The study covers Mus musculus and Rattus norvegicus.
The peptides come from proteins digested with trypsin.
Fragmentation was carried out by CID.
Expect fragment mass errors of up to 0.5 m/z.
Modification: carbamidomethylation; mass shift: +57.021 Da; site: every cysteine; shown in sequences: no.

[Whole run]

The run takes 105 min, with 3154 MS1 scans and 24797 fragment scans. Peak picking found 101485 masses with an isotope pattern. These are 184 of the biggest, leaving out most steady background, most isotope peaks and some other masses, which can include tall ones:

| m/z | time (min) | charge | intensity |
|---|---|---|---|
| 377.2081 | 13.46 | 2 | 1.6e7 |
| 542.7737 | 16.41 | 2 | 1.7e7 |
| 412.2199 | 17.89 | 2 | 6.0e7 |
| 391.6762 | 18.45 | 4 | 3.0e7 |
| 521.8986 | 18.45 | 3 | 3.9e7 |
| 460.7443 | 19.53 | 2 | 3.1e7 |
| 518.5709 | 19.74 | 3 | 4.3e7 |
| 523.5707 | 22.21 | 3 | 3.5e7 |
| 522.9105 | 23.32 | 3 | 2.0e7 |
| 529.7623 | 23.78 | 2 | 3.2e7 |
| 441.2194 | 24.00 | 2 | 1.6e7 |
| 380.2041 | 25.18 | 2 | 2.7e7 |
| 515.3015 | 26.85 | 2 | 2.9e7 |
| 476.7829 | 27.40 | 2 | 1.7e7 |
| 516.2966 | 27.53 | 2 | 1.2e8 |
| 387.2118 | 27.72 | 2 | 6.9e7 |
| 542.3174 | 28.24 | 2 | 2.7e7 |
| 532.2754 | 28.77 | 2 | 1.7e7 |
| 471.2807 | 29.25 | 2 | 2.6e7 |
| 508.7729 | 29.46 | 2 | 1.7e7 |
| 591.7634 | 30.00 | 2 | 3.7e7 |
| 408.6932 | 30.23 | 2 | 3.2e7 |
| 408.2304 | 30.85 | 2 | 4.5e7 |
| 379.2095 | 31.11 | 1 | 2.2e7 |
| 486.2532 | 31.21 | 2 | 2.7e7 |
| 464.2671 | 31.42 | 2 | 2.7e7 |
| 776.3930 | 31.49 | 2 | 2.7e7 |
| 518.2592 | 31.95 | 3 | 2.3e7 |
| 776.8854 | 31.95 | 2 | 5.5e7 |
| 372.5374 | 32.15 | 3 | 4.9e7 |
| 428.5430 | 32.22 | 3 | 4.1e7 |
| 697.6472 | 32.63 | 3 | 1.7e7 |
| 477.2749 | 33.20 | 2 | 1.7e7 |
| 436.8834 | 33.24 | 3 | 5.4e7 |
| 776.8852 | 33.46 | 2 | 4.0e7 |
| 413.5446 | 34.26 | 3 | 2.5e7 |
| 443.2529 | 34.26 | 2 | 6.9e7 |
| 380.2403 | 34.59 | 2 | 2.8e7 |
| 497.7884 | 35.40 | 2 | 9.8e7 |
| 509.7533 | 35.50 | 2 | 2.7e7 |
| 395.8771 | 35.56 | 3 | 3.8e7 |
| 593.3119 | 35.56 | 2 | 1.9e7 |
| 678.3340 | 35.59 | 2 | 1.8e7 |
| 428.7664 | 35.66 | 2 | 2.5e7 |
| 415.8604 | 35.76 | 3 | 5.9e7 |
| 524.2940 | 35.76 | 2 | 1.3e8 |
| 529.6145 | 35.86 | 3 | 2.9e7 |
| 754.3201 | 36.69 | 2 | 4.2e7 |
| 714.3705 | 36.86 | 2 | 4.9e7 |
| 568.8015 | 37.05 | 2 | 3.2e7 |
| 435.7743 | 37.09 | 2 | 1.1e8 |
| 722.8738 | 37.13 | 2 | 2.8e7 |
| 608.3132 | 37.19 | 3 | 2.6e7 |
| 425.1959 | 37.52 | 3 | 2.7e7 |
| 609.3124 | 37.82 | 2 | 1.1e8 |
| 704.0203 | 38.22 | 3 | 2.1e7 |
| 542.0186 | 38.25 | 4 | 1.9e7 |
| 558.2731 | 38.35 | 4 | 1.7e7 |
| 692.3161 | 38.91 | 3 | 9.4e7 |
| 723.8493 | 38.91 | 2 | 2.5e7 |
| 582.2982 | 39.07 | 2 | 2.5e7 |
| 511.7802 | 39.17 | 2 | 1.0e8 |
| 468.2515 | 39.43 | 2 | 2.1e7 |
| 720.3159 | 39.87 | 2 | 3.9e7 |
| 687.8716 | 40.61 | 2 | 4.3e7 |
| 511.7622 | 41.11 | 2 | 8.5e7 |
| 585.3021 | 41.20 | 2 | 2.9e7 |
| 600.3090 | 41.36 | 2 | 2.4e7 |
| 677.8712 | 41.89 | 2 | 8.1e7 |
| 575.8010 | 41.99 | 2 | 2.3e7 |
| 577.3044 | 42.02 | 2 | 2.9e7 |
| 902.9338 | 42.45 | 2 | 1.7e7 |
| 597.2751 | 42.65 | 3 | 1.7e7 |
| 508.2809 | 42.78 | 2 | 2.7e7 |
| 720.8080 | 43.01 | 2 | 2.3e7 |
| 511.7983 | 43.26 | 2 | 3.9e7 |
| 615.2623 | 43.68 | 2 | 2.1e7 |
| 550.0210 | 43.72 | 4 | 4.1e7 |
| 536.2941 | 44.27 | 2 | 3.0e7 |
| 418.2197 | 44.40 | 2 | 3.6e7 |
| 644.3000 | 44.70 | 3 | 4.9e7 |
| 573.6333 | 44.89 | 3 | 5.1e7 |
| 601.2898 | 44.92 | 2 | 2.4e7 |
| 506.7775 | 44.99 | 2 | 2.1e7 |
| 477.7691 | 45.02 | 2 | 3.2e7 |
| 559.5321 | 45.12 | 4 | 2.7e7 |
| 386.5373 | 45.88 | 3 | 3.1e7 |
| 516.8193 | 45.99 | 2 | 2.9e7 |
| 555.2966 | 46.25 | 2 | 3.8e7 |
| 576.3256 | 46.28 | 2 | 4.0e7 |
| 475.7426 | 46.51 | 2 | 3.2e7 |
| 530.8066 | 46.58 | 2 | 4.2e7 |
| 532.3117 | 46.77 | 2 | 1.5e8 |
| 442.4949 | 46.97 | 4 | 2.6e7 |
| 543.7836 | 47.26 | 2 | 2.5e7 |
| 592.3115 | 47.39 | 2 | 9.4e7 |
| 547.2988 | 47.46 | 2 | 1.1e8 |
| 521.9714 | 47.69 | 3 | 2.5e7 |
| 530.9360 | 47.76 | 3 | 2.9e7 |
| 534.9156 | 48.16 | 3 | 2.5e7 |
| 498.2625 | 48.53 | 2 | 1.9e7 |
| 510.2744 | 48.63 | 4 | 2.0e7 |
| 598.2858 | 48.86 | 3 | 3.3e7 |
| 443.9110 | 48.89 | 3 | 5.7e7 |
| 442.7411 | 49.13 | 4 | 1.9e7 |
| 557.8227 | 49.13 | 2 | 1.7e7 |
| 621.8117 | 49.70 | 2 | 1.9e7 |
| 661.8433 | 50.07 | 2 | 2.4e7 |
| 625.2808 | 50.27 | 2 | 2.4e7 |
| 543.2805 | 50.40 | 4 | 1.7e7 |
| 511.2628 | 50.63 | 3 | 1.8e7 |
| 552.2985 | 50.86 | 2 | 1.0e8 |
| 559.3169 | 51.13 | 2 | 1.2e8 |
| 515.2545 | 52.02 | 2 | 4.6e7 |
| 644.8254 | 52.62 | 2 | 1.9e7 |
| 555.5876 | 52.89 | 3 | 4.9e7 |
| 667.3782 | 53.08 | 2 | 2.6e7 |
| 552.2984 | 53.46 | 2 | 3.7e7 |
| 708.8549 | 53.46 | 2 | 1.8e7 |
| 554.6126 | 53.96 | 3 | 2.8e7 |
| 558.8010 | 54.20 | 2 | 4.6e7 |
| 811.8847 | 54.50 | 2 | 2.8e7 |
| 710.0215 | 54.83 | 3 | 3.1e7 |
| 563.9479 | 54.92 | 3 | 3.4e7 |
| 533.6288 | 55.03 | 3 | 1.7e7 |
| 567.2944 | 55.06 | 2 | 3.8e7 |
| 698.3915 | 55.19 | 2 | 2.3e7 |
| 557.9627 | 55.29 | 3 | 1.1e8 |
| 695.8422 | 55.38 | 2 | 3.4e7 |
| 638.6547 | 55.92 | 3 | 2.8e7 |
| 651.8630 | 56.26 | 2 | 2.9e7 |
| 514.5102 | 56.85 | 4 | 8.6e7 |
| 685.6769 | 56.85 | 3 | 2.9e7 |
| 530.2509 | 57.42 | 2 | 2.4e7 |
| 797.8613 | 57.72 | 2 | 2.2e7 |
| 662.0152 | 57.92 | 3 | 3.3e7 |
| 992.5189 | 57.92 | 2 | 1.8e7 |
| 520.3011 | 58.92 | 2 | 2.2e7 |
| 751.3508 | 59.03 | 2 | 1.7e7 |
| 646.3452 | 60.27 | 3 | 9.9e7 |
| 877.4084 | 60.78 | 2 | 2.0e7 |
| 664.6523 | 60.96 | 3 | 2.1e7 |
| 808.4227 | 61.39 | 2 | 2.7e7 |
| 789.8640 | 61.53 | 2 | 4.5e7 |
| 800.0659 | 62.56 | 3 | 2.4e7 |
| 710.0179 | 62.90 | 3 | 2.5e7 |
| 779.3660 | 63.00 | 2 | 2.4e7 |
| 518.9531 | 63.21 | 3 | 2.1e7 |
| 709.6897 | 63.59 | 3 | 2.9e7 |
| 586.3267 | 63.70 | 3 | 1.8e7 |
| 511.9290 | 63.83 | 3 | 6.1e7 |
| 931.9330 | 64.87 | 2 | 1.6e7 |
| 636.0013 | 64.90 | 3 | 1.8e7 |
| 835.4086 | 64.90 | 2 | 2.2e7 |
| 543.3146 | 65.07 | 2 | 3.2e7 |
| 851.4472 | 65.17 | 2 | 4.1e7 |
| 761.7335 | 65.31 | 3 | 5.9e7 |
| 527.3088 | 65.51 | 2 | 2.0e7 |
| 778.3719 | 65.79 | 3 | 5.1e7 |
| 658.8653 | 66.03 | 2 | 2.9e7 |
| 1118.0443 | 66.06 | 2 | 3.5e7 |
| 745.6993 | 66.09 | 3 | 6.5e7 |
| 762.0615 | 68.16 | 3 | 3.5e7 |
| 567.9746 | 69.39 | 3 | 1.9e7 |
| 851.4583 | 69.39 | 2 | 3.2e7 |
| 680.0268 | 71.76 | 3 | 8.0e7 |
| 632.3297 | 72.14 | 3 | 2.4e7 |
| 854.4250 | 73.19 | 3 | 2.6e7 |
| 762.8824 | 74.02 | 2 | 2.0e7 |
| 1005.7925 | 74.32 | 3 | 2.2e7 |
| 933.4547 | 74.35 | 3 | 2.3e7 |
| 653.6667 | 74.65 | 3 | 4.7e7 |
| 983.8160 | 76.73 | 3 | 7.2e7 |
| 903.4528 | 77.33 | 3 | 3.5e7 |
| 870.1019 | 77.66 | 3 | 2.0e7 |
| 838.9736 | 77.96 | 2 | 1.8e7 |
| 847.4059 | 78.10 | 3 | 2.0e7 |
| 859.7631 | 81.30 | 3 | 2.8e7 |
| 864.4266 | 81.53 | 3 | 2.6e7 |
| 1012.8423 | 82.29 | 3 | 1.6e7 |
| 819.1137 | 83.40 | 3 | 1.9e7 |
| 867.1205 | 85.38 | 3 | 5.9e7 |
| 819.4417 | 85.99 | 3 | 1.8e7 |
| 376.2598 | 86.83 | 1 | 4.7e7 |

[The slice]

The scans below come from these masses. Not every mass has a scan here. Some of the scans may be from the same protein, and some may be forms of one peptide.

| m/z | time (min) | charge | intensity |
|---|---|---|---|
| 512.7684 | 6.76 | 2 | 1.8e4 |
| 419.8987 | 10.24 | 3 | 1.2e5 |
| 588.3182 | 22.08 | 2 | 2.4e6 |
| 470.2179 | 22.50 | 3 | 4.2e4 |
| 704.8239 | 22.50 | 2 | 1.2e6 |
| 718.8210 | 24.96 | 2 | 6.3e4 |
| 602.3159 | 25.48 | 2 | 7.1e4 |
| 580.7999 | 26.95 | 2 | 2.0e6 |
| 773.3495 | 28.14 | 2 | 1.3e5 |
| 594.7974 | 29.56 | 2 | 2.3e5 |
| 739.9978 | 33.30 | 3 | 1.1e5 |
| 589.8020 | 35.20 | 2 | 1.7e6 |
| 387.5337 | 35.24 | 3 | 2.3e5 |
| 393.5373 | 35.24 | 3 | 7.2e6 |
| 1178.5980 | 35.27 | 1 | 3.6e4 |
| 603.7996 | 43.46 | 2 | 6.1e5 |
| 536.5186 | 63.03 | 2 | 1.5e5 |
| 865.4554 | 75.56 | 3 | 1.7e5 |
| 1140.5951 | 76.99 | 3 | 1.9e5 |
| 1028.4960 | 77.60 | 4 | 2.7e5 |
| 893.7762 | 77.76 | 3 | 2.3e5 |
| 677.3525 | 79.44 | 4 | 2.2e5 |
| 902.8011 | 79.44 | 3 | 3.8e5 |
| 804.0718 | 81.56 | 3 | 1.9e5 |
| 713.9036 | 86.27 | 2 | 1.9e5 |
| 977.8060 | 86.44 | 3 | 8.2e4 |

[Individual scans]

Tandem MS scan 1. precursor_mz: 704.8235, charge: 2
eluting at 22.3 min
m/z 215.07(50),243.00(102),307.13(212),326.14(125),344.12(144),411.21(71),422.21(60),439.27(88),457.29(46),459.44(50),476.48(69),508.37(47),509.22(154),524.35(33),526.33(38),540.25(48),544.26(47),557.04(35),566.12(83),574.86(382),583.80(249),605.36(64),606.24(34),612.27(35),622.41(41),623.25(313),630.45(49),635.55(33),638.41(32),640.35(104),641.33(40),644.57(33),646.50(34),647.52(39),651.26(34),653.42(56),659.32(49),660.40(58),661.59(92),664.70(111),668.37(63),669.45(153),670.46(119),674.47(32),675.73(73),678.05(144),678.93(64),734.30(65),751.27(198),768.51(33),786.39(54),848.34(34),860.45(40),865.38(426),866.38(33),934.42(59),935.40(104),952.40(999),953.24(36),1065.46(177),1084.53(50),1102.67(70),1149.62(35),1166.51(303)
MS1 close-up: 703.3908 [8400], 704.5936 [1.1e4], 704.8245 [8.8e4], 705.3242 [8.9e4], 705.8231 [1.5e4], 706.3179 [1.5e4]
Matched peaks: y2 (307.13); y3 (422.21); y4 (509.22); y5 (623.25); y6 (751.27); y7 (865.38); y8 (952.40); y9 (1065.46); y10 (1166.51); y10^2 (583.80); b2 (243.00); b3 (344.12); b4 (457.29); b5 (544.26); b7 (786.39); y6-NH3 (734.30); y7-NH3 (848.34); y8-H2O (934.42); y8-NH3 (935.40); y10-H2O^2 (574.86); b3-H2O (326.14); b4-H2O (439.27); b5-H2O (526.33); b6-H2O (640.35); b7-H2O (768.51); b10-H2O (1084.53); a2 (215.07); y7 M+1 (866.38); y8 M+1 (953.24)
Shortlist: {"LETLSNQNSDCK": "99%"}
From: ERC protein 2 (Erc2, Q6PH08)

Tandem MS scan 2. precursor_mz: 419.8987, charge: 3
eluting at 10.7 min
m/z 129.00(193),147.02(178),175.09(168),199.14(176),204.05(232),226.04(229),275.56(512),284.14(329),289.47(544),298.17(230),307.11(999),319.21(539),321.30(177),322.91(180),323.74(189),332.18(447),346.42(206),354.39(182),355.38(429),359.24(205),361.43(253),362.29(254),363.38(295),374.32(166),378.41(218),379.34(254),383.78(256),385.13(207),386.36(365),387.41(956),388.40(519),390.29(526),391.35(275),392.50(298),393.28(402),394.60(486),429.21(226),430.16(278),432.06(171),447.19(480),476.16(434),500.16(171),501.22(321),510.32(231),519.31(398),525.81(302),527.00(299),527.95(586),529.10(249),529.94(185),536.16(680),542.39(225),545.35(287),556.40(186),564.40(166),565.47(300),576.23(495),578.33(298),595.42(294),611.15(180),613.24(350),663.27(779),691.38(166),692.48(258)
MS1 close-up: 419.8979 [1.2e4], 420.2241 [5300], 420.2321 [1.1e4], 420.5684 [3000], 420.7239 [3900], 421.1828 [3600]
Matched peaks: y1 (175.09); y5 (613.24); y5^2 (307.11); y9^2 (501.22); y10^2 (565.47); b10^2 (542.39)
Shortlist: {"KKSTSLEPPDR": "65%"}
From: Actin filament-associated protein 1-like 2 (Afap1l2, A0A8I5ZSJ9, Rattus norvegicus), if the peptide is right

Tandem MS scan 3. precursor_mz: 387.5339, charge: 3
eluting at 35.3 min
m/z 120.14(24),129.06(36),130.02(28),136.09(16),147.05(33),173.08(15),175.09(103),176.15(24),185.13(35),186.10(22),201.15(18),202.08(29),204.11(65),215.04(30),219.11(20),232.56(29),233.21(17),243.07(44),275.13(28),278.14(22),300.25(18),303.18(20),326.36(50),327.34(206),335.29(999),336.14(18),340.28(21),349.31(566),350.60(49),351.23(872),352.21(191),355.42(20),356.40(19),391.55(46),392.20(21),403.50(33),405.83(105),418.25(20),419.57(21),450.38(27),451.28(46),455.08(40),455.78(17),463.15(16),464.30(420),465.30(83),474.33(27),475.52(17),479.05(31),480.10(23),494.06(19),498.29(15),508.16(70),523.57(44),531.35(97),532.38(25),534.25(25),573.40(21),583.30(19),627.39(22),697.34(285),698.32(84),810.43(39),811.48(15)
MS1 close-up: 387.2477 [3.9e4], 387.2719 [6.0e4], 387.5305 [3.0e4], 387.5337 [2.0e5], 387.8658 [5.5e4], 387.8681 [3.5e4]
Matched peaks: y1 (147.05); y2 (204.11); y3 (351.23); y4 (464.30); y5 (627.39); b6 (451.28); b7 (534.25); b8 (697.34); b8^2 (349.31); b9 (810.43); b9^2 (405.83); immonium F (120.14); y4 M+1 (465.30); b8 M+1 (698.32); b9 M+1 (811.48)
Shortlist: {"GGHAGAT[Dehydrated]YIFGK": "90%"}
From: Neurexin-3-beta (Nrxn3, Q8C985)

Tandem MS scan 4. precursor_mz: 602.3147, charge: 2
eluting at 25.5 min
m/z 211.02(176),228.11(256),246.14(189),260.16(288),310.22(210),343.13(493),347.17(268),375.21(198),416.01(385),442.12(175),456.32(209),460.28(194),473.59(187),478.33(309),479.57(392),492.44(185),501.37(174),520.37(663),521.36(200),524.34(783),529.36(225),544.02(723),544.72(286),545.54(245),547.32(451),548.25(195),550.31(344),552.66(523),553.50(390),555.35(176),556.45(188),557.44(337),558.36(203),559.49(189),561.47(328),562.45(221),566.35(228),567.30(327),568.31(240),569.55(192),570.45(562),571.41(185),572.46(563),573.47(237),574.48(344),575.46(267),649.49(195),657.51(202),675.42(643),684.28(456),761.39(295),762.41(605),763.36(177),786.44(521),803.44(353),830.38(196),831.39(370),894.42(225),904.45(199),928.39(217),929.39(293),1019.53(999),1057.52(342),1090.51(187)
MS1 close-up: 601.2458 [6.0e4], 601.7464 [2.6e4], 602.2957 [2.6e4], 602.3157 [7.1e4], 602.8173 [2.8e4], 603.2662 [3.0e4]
Matched peaks: y3 (347.17); y4 (460.28); y5 (547.32); y6 (675.42); y7 (803.44); y8 (904.45); y9 (1019.53); y10 (1090.51); b5 (529.36); b9 (928.39); b10 (1057.52); y5 M+1 (548.25)
Shortlist: {"LAS[Formyl]TQQSLAEK": "80%", "LAST[Formyl]QQSLAEK": "5%"}
Positional isomers that this scan does not fully resolve.
From: ERC protein 2 (Erc2, Q6PH08)

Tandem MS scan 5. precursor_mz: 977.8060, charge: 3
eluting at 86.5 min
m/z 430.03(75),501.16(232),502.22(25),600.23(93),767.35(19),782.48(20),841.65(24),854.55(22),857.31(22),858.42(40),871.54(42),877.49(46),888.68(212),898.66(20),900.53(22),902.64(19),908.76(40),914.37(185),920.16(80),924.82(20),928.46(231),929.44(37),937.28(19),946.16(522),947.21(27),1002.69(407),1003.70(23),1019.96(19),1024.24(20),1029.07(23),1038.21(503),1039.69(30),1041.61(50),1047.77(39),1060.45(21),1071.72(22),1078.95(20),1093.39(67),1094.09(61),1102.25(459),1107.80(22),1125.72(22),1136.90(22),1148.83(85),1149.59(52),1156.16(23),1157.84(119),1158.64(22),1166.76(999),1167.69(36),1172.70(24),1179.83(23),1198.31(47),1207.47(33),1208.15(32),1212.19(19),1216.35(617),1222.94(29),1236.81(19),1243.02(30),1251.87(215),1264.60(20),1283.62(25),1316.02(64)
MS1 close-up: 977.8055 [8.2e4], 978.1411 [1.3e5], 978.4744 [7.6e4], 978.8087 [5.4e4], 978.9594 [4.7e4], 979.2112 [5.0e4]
Matched peaks: y15^2 (888.68); y16^2 (946.16); y17^2 (1002.69); y18^2 (1038.21); y19^2 (1102.25); y20^2 (1166.76); y21^2 (1216.35); y22^2 (1251.87); y24^3 (920.16); b3 (430.03); b4 (501.16); b5 (600.23); b7 (857.31); b8 (928.46); b9 (1041.61); y20-H2O^2 or y20-NH3^2 (1157.84); b4 M+1 (502.22); b8 M+1 (929.44)
Shortlist: {"[Acetyl]-MQQAVEQALDCAEYIVESAQQRPPK": "90%"}
From: Transcription factor SPT20 homolog (Supt20h, Q7TT00)

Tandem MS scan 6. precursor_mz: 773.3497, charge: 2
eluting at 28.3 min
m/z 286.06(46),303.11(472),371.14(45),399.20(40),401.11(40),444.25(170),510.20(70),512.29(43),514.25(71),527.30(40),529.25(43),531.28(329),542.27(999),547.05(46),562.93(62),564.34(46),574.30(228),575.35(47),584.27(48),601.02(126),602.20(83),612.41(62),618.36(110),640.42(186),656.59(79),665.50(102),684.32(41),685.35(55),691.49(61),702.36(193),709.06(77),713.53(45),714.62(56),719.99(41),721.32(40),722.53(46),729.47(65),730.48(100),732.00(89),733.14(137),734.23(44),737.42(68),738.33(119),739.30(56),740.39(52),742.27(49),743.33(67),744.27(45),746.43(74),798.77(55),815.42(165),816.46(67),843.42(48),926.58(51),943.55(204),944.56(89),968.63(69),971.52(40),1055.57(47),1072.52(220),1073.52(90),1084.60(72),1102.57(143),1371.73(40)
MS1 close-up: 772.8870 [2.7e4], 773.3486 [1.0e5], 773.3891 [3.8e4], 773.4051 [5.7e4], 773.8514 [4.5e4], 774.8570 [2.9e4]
Matched peaks: -
Shortlist: not identified

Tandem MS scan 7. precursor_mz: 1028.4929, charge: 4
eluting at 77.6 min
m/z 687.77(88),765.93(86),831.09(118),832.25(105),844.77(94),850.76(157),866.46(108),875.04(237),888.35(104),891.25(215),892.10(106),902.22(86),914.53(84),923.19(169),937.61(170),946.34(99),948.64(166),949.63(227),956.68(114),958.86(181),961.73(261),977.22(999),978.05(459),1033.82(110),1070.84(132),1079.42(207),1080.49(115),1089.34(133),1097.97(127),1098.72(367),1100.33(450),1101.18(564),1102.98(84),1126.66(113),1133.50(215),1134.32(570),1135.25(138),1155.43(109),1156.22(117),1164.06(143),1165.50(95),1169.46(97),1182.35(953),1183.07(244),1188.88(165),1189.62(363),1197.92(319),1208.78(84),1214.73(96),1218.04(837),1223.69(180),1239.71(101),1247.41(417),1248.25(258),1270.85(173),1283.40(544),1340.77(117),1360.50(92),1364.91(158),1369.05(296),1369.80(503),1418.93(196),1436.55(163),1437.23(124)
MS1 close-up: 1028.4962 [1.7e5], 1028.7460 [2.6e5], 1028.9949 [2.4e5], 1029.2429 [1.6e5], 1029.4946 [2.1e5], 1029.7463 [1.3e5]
Matched peaks: y8 (937.61); y16^2 (948.64); y17^2 (977.22); y19^2 (1097.97); y20^2 (1133.50); y21^2 (1197.92); y23^2 (1283.40); y24^2 (1364.91); b10 (1126.66); b11 (1239.71); b25^2 (1340.77); y18^2 or y28^3 (1033.82); y22^2 or b23^2 (1247.41)
Shortlist: {"LPCSFVTHALLGSYAVQ[Deamidated]AELGDYDAEEHVGNYVSELR": "50%", "LPCSFVTHALLGSYAVQAELGDYDAEEHVGN[Deamidated]YVSELR": "25%"}
Positional isomers that this scan does not fully resolve.
From: Band 4.1-like protein 1 (Epb41l1, Q9Z2H5), if the peptide is right

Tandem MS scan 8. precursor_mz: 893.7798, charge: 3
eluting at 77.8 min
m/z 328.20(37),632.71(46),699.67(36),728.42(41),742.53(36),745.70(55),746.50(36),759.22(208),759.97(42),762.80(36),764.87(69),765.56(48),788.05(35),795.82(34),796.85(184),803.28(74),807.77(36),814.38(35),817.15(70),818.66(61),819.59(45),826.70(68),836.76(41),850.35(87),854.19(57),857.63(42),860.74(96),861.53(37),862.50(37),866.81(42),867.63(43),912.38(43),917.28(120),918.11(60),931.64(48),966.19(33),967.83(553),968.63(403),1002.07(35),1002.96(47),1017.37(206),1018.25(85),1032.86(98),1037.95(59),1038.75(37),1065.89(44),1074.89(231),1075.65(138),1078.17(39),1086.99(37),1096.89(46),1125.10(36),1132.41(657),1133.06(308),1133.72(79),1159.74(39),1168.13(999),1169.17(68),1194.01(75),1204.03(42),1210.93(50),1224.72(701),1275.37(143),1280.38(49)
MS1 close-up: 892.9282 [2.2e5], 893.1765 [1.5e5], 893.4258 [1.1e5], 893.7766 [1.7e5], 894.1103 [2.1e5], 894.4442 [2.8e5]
Matched peaks: y8 (818.66); y11 (1133.06); y12^2 (632.71); y14^2 (745.70); y15^2 (803.28); y16^2 (860.74); y17^2 (917.28); y18^2 (967.83); y19^2 (1017.37); y20^2 (1074.89); y21^2 (1132.41); y24^3 (850.35); b17^2 (931.64); b23^2 (1210.93)
Shortlist: {"MTLADDVTLDDLIMAKDDLSGADIK": "85%"}
From: 26S proteasome regulatory subunit 4 (Psmc1, P62192)

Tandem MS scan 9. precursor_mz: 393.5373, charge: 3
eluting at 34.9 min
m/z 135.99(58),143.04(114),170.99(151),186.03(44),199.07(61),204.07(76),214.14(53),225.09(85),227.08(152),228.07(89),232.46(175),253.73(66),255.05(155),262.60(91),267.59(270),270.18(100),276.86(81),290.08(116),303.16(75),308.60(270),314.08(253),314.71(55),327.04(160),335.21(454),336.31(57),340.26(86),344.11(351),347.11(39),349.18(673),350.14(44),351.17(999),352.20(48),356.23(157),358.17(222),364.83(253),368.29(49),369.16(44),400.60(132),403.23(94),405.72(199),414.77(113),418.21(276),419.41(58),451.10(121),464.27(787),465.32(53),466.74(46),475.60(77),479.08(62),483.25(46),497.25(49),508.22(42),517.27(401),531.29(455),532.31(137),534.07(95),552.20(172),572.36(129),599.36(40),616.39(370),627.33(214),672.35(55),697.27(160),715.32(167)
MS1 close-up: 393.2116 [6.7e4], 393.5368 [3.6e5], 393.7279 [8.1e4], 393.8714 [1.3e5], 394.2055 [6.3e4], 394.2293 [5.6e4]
Against scan 3, this peptide measures about 18.01 Da heavier. Recurring here: that scan's b6, y2, y3, y4 and y5. Shifted by that mass, divided by the ion's charge: scan 3's b7 to 552.20, b8 to 715.32, b8^2 to 358.17, b9^2 to 414.77.
Matched peaks: y2 (204.07); y3 (351.17); y4 (464.27); y5 (627.33); y6^2 (364.83); b6 (451.10); b7 (552.20); b7^2 (276.86); b8 (715.32); b8^2 (358.17); b9^2 (414.77); b7-H2O^2 (267.59); b8-H2O (697.27); b8-H2O^2 (349.18); b9-H2O^2 (405.72); immonium Y (135.99); y4 M+1 (465.32)
Shortlist: {"GGHAGATYIFGK": "99%"}
From: Neurexin-3-beta (Nrxn3, Q8C985)

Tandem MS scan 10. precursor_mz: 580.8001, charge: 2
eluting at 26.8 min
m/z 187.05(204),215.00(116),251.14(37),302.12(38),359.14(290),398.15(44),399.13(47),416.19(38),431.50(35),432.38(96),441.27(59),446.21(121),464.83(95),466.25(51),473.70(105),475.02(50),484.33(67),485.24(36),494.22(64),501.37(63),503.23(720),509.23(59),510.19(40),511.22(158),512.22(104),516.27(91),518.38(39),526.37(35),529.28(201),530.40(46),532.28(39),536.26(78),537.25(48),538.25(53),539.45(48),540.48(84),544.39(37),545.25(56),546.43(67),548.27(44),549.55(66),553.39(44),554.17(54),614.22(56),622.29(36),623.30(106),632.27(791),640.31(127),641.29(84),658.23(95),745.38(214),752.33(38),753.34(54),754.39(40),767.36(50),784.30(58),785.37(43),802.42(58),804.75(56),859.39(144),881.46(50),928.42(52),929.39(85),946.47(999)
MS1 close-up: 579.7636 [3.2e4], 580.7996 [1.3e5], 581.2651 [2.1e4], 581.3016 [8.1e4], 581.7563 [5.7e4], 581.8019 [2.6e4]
Matched peaks: y3 (359.14); y4 (446.21); y5 (503.23); y6 (632.27); y7 (745.38); y8 (859.39); y9 (946.47); y9^2 (473.70); b2 (215.00); b3 (302.12); b4 (416.19); b5 (529.28); b6 (658.23); b8 (802.42); y6-H2O (614.22); y9-H2O (928.42); y9-NH3 (929.39); y9-H2O^2 (464.83); b4-H2O (398.15); b4-NH3 (399.13); b5-H2O (511.22); b6-H2O (640.31); b8-H2O (784.30); b9-H2O (881.46); a2 (187.05)
Shortlist: {"TISNLEGSPSR": "99%"}
From: ERC protein 2 (Erc2, Q6PH08)

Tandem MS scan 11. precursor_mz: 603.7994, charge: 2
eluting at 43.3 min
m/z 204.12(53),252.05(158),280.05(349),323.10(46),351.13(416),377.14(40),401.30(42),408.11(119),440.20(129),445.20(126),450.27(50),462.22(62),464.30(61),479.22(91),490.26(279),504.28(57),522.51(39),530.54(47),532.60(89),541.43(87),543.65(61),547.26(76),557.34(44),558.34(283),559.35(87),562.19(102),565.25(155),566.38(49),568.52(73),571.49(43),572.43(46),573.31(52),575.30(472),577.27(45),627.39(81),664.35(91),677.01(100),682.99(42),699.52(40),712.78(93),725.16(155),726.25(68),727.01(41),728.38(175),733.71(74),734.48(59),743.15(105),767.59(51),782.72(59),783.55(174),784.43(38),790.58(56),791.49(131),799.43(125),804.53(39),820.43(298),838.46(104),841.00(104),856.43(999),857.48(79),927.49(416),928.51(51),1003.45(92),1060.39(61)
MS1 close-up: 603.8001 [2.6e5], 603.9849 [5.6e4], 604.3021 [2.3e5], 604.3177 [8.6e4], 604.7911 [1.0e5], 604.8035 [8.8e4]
Compared with scan 9, this peptide measures about 27.99 Da heavier. Shared peaks include scan 9's y2, y4 and y5. Moved by the same mass: scan 9's b6 to 479.22, b8 to 743.15.
Matched peaks: y2 (204.12); y4 (464.30); y5 (627.39); y6 (728.38); y7 (799.43); y8 (856.43); y9 (927.49); b3 (280.05); b5 (408.11); b6 (479.22); b8 (743.15); b10 (1003.45); b11 (1060.39); b7-H2O (562.19); a3 (252.05); a4 (323.10); b4 or y3 (351.13); y8-H2O or b9-H2O (838.46); y8 M+1 (857.48); y9 M+1 (928.51)
Shortlist: {"[Formyl]-GGHAGATYIFGK": "65%"}
From: Neurexin-3-beta (Nrxn3, Q8C985), if the peptide is right

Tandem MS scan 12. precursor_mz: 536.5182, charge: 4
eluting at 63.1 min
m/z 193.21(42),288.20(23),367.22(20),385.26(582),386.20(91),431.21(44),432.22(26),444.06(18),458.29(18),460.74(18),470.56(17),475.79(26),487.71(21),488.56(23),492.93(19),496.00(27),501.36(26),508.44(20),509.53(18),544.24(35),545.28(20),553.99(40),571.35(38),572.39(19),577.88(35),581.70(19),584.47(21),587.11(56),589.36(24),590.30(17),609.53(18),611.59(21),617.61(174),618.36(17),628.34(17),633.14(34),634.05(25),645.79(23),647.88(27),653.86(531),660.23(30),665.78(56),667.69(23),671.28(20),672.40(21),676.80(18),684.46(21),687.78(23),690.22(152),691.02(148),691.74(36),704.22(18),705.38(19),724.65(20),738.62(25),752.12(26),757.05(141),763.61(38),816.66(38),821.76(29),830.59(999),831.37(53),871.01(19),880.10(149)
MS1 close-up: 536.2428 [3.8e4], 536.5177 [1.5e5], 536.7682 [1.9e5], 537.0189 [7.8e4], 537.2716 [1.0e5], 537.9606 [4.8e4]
Matched peaks: y2 (288.20); y3 (385.26); y14^2 or b15^2 (880.10); y3 M+1 (386.20)
Shortlist: {"MGPVCLGCSHRRPYSPIR": "55%"}
From: single-stranded DNA cytosine deaminase (Apobec3, A0A8I6GL83, Rattus norvegicus), if the peptide is right

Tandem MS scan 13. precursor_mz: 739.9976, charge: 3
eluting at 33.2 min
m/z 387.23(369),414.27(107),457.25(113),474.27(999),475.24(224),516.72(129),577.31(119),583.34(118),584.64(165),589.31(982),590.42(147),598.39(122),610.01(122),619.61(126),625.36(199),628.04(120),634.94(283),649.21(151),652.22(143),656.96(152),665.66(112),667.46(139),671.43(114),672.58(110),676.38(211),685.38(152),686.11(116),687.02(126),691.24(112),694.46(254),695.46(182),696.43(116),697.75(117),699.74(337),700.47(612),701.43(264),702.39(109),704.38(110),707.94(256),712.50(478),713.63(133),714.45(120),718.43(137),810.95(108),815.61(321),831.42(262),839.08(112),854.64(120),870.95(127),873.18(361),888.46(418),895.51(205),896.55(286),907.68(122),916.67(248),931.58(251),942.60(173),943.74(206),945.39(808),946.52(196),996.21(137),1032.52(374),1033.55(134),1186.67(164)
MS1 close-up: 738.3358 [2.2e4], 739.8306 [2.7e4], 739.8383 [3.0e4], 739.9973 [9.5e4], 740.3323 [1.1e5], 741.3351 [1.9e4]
Matched peaks: y3 (387.23); y4 (474.27); y5 (589.31); y6 (718.43); y7 (831.42); y8 (888.46); y9 (945.39); y10 (1032.52); y10^2 (516.72); y15^2 (810.95); y16^2 (854.64); y18^2 (931.58); b4 (414.27); b6 (598.39); b7 (685.38); b16^2 (815.61); b17^2 (873.18); b18^2 (916.67); y4-NH3 (457.25); b13-H2O^2 (656.96); b14^2 or y13-H2O^2 (694.46); y4 M+1 (475.24); y5 M+1 (590.42); y9 M+1 (946.52); y10 M+1 (1033.55)
Shortlist: {"DLKGPSSQEDESGGIEDSPDR": "50%", "DLKGPSSQEDESGGLEDSPDR": "50%"}
The I/L forms fit the peaks equally well.
From: Band 4.1-like protein 1 (Epb41l1, Q9Z2H5)

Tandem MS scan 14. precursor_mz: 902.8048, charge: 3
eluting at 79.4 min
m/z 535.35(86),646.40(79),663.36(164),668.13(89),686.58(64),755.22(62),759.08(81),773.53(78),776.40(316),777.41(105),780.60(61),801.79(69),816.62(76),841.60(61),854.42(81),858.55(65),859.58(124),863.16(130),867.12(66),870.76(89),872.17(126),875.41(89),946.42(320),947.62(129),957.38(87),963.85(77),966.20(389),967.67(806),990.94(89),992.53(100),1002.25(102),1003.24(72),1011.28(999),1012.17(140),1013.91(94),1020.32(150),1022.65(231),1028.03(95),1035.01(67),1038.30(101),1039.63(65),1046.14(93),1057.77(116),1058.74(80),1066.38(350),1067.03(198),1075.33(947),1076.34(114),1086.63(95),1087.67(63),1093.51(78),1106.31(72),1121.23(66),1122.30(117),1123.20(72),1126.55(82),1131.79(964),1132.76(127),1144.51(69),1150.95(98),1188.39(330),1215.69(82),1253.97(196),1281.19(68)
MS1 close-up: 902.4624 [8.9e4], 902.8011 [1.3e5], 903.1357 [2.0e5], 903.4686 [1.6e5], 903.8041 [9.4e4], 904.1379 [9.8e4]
Matched peaks: y4 (535.35); y5 (663.36); y6 (776.40); y8 (946.42); y13^2 (801.79); y14^2 (875.41); y16^2 (967.67); y17^2 (1011.28); y19^2 (1131.79); y21^2 (1253.97); b7 (773.53); b9 (957.38); b14^2 (816.62); b17^2 (966.20); b18^2 (1022.65); b20^2 (1150.95); y9 or y18^2 (1075.33); b19^2 or b10-H2O (1086.63); y10 or y20^2 (1188.39); y6 M+1 (777.41); y8 M+1 (947.62)
Shortlist: {"VTMILQSPSFREELEGLIQEQMK": "99%"}
From: Beta-adducin (Add2, Q9QYB8)

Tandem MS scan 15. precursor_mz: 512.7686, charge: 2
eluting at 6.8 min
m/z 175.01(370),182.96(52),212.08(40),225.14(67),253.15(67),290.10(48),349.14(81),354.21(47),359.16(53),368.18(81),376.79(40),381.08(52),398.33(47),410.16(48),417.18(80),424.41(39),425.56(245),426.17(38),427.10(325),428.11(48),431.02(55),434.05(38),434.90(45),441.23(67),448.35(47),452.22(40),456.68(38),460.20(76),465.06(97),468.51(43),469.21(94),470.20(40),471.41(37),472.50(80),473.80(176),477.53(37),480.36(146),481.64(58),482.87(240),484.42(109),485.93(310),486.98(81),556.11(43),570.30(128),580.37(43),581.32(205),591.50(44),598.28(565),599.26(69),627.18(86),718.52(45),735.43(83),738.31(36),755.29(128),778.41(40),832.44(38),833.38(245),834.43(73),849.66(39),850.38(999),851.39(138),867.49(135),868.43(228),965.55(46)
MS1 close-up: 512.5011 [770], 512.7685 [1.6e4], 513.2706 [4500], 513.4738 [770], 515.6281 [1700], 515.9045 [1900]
Matched peaks: y1 (175.01); y2 (290.10); y3 (427.10); y4 (556.11); y5 (627.18); y6 (755.29); y7 (868.43); b3 (398.33); b4 (469.21); b5 (598.28); b6 (735.43); b6^2 (368.18); b7 (850.38); y3-NH3 (410.16); y6-NH3 (738.31); b2-NH3 (253.15); b3-NH3 (381.08); b4-NH3 (452.22); b5-H2O (580.37); b5-NH3 (581.32); b7-H2O (832.44); b7-NH3 (833.38); a4 (441.23); a5 (570.30); b7^2 or y7-H2O^2 (425.56); y3 M+1 (428.11); b4 M+1 (470.20); b5 M+1 (599.26); b7-NH3 M+1 (834.43)
Shortlist: {"RLQAEHDR": "99%"}
From: ERC protein 2 (Erc2, Q6PH08)

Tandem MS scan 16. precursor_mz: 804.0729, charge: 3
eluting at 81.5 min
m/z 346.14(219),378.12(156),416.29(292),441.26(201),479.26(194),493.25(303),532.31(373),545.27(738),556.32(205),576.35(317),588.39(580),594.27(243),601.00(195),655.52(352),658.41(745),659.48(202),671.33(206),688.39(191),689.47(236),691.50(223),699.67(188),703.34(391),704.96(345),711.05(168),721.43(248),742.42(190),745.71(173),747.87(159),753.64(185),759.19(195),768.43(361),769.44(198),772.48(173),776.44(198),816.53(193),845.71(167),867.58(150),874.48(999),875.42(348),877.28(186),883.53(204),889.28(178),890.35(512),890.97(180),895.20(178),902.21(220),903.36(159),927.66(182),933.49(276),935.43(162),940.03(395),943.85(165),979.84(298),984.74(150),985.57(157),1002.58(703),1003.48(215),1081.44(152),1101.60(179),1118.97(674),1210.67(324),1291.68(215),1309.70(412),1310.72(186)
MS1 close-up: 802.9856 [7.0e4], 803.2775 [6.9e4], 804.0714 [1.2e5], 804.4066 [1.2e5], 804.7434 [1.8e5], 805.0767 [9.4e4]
Matched peaks: y3 (416.29); y4 (545.27); y5 (658.41); y7 (874.48); y8 (1002.58); y9 (1101.60); y10^2 (601.00); y15^2 (845.71); y16^2 (902.21); b4 (479.26); b6 (721.43); b10 (1081.44); b11 (1210.67); b12 (1309.70); b12^2 (655.52); b13^2 (704.96); b17^2 (933.49); b20^2 (1118.97); y8-NH3 (985.57); b3-H2O (346.14); b6-H2O (703.34); b10-H2O^2 (532.31); b12-H2O (1291.68); y5 M+1 (659.48); y7 M+1 (875.42); y8 M+1 (1003.48); b12 M+1 (1310.72)
Shortlist: {"YSIDEISSSVEVVQSEIEQLR": "99%"}
From: Protein unc-13 homolog C (Unc13c, Q8K0T7)

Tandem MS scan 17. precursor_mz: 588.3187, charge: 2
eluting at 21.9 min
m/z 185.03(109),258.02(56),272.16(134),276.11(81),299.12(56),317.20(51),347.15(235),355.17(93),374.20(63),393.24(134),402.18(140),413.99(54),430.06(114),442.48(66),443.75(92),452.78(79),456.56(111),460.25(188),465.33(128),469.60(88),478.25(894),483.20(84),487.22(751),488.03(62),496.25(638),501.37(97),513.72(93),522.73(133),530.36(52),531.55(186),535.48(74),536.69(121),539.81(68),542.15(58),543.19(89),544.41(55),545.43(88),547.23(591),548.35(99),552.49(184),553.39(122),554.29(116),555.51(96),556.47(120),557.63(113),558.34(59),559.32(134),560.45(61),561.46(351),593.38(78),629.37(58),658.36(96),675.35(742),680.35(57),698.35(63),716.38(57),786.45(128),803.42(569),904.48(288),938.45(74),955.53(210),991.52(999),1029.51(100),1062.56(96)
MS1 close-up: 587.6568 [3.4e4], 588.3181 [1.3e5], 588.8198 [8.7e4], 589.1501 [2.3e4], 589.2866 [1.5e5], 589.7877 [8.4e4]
Matched peaks: y2 (276.11); y3 (347.15); y4 (460.25); y5 (547.23); y6 (675.35); y7 (803.42); y7^2 (402.18); y8 (904.48); y8^2 (452.78); y9 (991.52); y9^2 (496.25); y10 (1062.56); b2 (185.03); b3 (272.16); b5 (501.37); b6 (629.37); b7 (716.38); b10 (1029.51); y5-NH3 (530.36); y6-NH3 (658.36); y9-H2O^2 (487.22); b4-H2O (355.17); b5-H2O (483.20); b7-H2O (698.35); y5 M+1 (548.35)
Shortlist: {"LASTQQSLAEK": "99%"}
From: ERC protein 2 (Erc2, Q6PH08)

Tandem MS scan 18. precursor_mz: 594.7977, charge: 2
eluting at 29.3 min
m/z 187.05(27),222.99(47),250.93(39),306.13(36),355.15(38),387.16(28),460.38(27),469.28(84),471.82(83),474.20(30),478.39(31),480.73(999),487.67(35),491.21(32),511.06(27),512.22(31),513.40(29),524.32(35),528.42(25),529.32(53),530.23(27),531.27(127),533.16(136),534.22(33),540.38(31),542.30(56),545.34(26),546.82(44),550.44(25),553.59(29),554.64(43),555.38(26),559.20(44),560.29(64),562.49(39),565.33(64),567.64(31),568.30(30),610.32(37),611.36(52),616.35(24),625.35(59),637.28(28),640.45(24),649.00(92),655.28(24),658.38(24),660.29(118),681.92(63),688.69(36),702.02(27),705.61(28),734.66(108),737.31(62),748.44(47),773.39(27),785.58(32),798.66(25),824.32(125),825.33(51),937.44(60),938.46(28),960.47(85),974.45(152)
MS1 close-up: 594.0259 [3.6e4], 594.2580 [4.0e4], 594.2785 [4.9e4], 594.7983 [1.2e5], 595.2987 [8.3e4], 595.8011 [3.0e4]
Matched peaks: y3 (387.16); y4 (474.20); y5 (531.27); y6 (660.29); y7 (773.39); y9 (974.45); b5 (529.32); b6 (658.38); b5-NH3 (512.22); b6-H2O (640.45)
Shortlist: {"TISNLEGSPS[Formyl]R": "30%", "TISNLEGS[Formyl]PSR": "5%"}
Positional isomers that this scan does not fully resolve.
From: ERC protein 2 (Erc2, Q6PH08), if the peptide is right

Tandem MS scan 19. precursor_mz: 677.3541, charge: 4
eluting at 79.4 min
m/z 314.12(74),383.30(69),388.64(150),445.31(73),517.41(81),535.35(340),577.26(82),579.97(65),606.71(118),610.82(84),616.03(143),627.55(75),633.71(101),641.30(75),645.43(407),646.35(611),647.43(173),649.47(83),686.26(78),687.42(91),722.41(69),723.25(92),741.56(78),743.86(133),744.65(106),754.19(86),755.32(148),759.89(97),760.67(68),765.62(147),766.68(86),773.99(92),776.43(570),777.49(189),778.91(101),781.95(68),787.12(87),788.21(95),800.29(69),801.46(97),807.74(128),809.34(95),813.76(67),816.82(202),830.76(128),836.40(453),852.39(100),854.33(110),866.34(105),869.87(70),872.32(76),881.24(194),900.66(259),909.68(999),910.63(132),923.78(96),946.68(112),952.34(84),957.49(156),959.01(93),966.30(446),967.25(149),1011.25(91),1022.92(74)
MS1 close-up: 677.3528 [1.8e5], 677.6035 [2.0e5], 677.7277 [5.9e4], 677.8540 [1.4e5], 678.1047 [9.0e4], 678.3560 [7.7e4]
Same neutral mass as scan 14, at another charge and at about the same time. Recurring here: scan 14's b9, b14^2, b17^2, b18^2, y4, y6, y8 and y17^2.
Matched peaks: y4 (535.35); y6 (776.43); y8 (946.68); y17^2 (1011.25); y21^3 (836.40); b4 (445.31); b9 (957.49); b13^2 (759.89); b14^2 (816.82); b15^2 (881.24); b16^2 (909.68); b17^2 (966.30); b18^2 (1022.92); y5-NH3 (646.35); b3-H2O (314.12); b16-H2O^2 (900.66); y16^3 or y5-H2O (645.43); y5-NH3 M+1 (647.43); y6 M+1 (777.49)
Shortlist: {"VTMILQSPSFREELEGLIQEQMK": "99%"}
From: Beta-adducin (Add2, Q9QYB8)

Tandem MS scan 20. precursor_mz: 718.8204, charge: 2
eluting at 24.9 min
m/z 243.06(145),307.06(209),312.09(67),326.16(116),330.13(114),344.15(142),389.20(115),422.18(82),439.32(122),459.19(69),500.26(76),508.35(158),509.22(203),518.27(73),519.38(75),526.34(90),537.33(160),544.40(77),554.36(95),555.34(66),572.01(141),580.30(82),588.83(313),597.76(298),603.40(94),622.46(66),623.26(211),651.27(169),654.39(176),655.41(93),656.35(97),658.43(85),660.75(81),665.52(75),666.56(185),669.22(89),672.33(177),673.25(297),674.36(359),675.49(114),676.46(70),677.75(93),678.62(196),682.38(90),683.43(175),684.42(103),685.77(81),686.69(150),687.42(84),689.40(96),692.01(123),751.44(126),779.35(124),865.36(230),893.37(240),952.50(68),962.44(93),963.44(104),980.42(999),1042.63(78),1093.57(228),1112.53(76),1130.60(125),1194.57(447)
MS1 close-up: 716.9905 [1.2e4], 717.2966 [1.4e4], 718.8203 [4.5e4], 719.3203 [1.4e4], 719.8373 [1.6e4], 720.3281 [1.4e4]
Against scan 1, this peptide measures about 27.99 Da heavier. Shared peaks include that scan's b2, b3, y2, y3, y4, y5, y6 and y7. Moved by the same mass, divided by the ion's charge: scan 1's y8 to 980.42, y9 to 1093.57, y10 to 1194.57, y10^2 to 597.76.
Matched peaks: y2 (307.06); y3 (422.18); y4 (509.22); y5 (623.26); y6 (751.44); y7 (865.36); y8 (980.42); y9 (1093.57); y10 (1194.57); y10^2 (597.76); b2 (243.06); b3 (344.15); b10 (1130.60); y8-H2O (962.44); y8-NH3 (963.44); y10-H2O^2 (588.83); b3-H2O (326.16); b4-H2O (439.32); b5-H2O (554.36); b10-H2O (1112.53); a5 (544.40)
Shortlist: {"LETLS[Formyl]NQNSDCK": "65%", "LETLSNQNS[Formyl]DCK": "20%"}
Positional isomers that this scan does not fully resolve.
From: ERC protein 2 (Erc2, Q6PH08)

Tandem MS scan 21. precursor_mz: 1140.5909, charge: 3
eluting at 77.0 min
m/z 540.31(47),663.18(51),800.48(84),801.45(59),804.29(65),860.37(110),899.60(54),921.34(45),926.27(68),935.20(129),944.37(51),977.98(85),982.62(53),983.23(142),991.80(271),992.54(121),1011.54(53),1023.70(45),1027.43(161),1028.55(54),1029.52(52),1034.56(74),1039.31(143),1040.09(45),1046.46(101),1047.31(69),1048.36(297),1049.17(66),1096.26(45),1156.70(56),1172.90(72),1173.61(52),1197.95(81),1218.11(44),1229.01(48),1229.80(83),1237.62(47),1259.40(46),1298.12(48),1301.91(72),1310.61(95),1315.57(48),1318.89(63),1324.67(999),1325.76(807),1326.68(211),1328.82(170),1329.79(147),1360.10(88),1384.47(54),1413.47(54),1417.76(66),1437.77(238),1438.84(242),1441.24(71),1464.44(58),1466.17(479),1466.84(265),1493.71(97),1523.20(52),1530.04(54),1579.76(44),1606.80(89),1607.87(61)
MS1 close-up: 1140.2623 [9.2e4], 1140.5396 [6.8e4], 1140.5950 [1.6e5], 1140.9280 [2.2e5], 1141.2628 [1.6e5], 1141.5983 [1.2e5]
Matched peaks: -
Shortlist: unknown

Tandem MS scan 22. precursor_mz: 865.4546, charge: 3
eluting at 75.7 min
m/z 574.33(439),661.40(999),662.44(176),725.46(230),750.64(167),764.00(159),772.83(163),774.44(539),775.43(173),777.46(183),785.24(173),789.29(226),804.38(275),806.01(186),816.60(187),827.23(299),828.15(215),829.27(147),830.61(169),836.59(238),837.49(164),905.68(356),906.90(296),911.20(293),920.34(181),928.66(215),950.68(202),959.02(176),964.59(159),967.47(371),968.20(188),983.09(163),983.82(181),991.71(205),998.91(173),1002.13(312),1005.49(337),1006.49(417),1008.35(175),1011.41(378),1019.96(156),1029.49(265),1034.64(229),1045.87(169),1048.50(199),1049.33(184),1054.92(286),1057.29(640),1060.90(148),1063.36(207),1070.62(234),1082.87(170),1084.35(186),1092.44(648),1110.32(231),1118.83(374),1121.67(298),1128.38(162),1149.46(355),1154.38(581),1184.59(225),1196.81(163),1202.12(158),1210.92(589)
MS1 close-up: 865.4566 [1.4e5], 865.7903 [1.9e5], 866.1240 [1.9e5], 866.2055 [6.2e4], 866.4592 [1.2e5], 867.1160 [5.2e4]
Matched peaks: y5 (574.33); y6 (661.40); y7 (774.44); y8 (905.68); y9 (1034.64); y10 (1121.67); y13^2 (725.46); y16^2 (928.66); b16^2 (911.20); b17^2 (967.47); b18^2 (1011.41); b20^2 (1118.83); b21^2 (1154.38); b22^2 (1210.92); b18-H2O^2 (1002.13); y6 M+1 (662.44); y7 M+1 (775.43)
Shortlist: {"KLAILAEQYDQSISEMLSSQALR": "99%"}
From: Isoform 2 of Serine/threonine-protein kinase TAO2 (Taok2, Q6ZQ29-2) (or a close relative)

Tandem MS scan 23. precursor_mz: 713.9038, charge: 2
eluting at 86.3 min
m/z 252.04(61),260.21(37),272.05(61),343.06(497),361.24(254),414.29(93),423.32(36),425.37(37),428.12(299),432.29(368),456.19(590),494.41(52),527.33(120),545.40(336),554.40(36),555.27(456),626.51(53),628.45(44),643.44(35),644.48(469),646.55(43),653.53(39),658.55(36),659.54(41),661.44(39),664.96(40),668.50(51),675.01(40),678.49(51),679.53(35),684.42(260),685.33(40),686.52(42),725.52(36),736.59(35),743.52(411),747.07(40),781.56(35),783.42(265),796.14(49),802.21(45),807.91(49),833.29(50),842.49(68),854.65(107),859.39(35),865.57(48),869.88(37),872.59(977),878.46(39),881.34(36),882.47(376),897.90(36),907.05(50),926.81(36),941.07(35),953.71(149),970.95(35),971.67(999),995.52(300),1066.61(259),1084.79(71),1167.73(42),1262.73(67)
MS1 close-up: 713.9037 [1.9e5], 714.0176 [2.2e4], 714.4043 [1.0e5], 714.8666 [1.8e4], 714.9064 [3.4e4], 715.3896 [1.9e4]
Matched peaks: y2 (260.21); y3 (361.24); y4 (432.29); y5 (545.40); y6 (644.48); y7 (743.52); y8 (872.59); y9 (971.67); y10 (1084.79); y12^2 (658.55); b2 (272.05); b3 (343.06); b4 (456.19); b5 (555.27); b6 (684.42); b7 (783.42); b8 (882.47); b9 (995.52); b10 (1066.61); b11 (1167.73); y4-H2O (414.29); y6-H2O (626.51); y7-H2O (725.52); y8-H2O (854.65); y9-H2O (953.71); b12-H2O (1262.73); a5 (527.33); a4 or y8-H2O^2 (428.12); b6 M+1 (685.33)
Shortlist: {"[Gln->pyro-Glu]-QCAIVEVVLATIK": "99%"}
From: Protein unc-13 homolog C (Unc13c, Q8K0T7)

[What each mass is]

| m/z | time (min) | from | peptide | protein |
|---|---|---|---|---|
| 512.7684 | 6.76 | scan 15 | RLQAEHDR | Erc2 |
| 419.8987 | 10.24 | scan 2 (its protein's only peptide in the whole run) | KKSTSLEPPDR (uncertain) | Afap1l2, if the peptide is right (rests on one peptide) |
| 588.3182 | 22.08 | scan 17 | LASTQQSLAEK | Erc2 |
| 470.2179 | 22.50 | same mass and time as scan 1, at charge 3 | LETLSNQNSDCK | Erc2 |
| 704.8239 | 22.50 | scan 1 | LETLSNQNSDCK | Erc2 |
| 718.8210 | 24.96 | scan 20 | LETLS[Formyl]NQNSDCK (site uncertain) | Erc2 |
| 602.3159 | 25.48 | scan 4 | LAS[Formyl]TQQSLAEK (site uncertain) | Erc2 |
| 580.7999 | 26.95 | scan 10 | TISNLEGSPSR | Erc2 |
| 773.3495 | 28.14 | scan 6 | unknown | - |
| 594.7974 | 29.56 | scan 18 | TISNLEGSPS[Formyl]R (only a guess) | Erc2, if the peptide is right |
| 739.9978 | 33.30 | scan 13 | DLKGPSSQEDESGGIEDSPDR (I or L uncertain) | Epb41l1 |
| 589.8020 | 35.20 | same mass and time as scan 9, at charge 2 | GGHAGATYIFGK | Nrxn3 |
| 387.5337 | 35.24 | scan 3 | GGHAGAT[Dehydrated]YIFGK | Nrxn3 |
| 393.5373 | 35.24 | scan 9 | GGHAGATYIFGK | Nrxn3 |
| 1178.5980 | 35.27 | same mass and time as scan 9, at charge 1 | GGHAGATYIFGK | Nrxn3 |
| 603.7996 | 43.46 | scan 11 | [Formyl]-GGHAGATYIFGK (uncertain) | Nrxn3, if the peptide is right |
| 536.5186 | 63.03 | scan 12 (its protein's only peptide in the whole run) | MGPVCLGCSHRRPYSPIR (uncertain) | Apobec3, if the peptide is right (rests on one peptide) |
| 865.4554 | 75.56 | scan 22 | KLAILAEQYDQSISEMLSSQALR | Taok2 (or a close relative) |
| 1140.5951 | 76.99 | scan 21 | unknown | - |
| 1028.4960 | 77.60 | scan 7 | LPCSFVTHALLGSYAVQ[Deamidated]AELGDYDAEEHVGNYVSELR (uncertain) | Epb41l1, if the peptide is right |
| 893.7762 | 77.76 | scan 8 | MTLADDVTLDDLIMAKDDLSGADIK | Psmc1 |
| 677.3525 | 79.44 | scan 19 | VTMILQSPSFREELEGLIQEQMK | Add2 |
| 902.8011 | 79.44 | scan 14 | VTMILQSPSFREELEGLIQEQMK | Add2 |
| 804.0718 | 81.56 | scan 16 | YSIDEISSSVEVVQSEIEQLR | Unc13c |
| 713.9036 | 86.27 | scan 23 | [Gln->pyro-Glu]-QCAIVEVVLATIK | Unc13c |
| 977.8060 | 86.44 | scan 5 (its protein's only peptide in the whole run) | [Acetyl]-MQQAVEQALDCAEYIVESAQQRPPK | Supt20h (rests on one peptide) |

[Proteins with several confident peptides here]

- Scans 1, 4, 10, 15, 17 and 20: 4 peptides of ERC protein 2 (Erc2, Q6PH08). These scans cover residues 7-17, 265-272, 457-468 and 823-833 of its 957 residues. Scan 18 may belong here too.
- Scans 16 and 23: 2 peptides of Protein unc-13 homolog C (Unc13c, Q8K0T7). These scans cover residues 269-289 and 1970-1982 of its 2210 residues.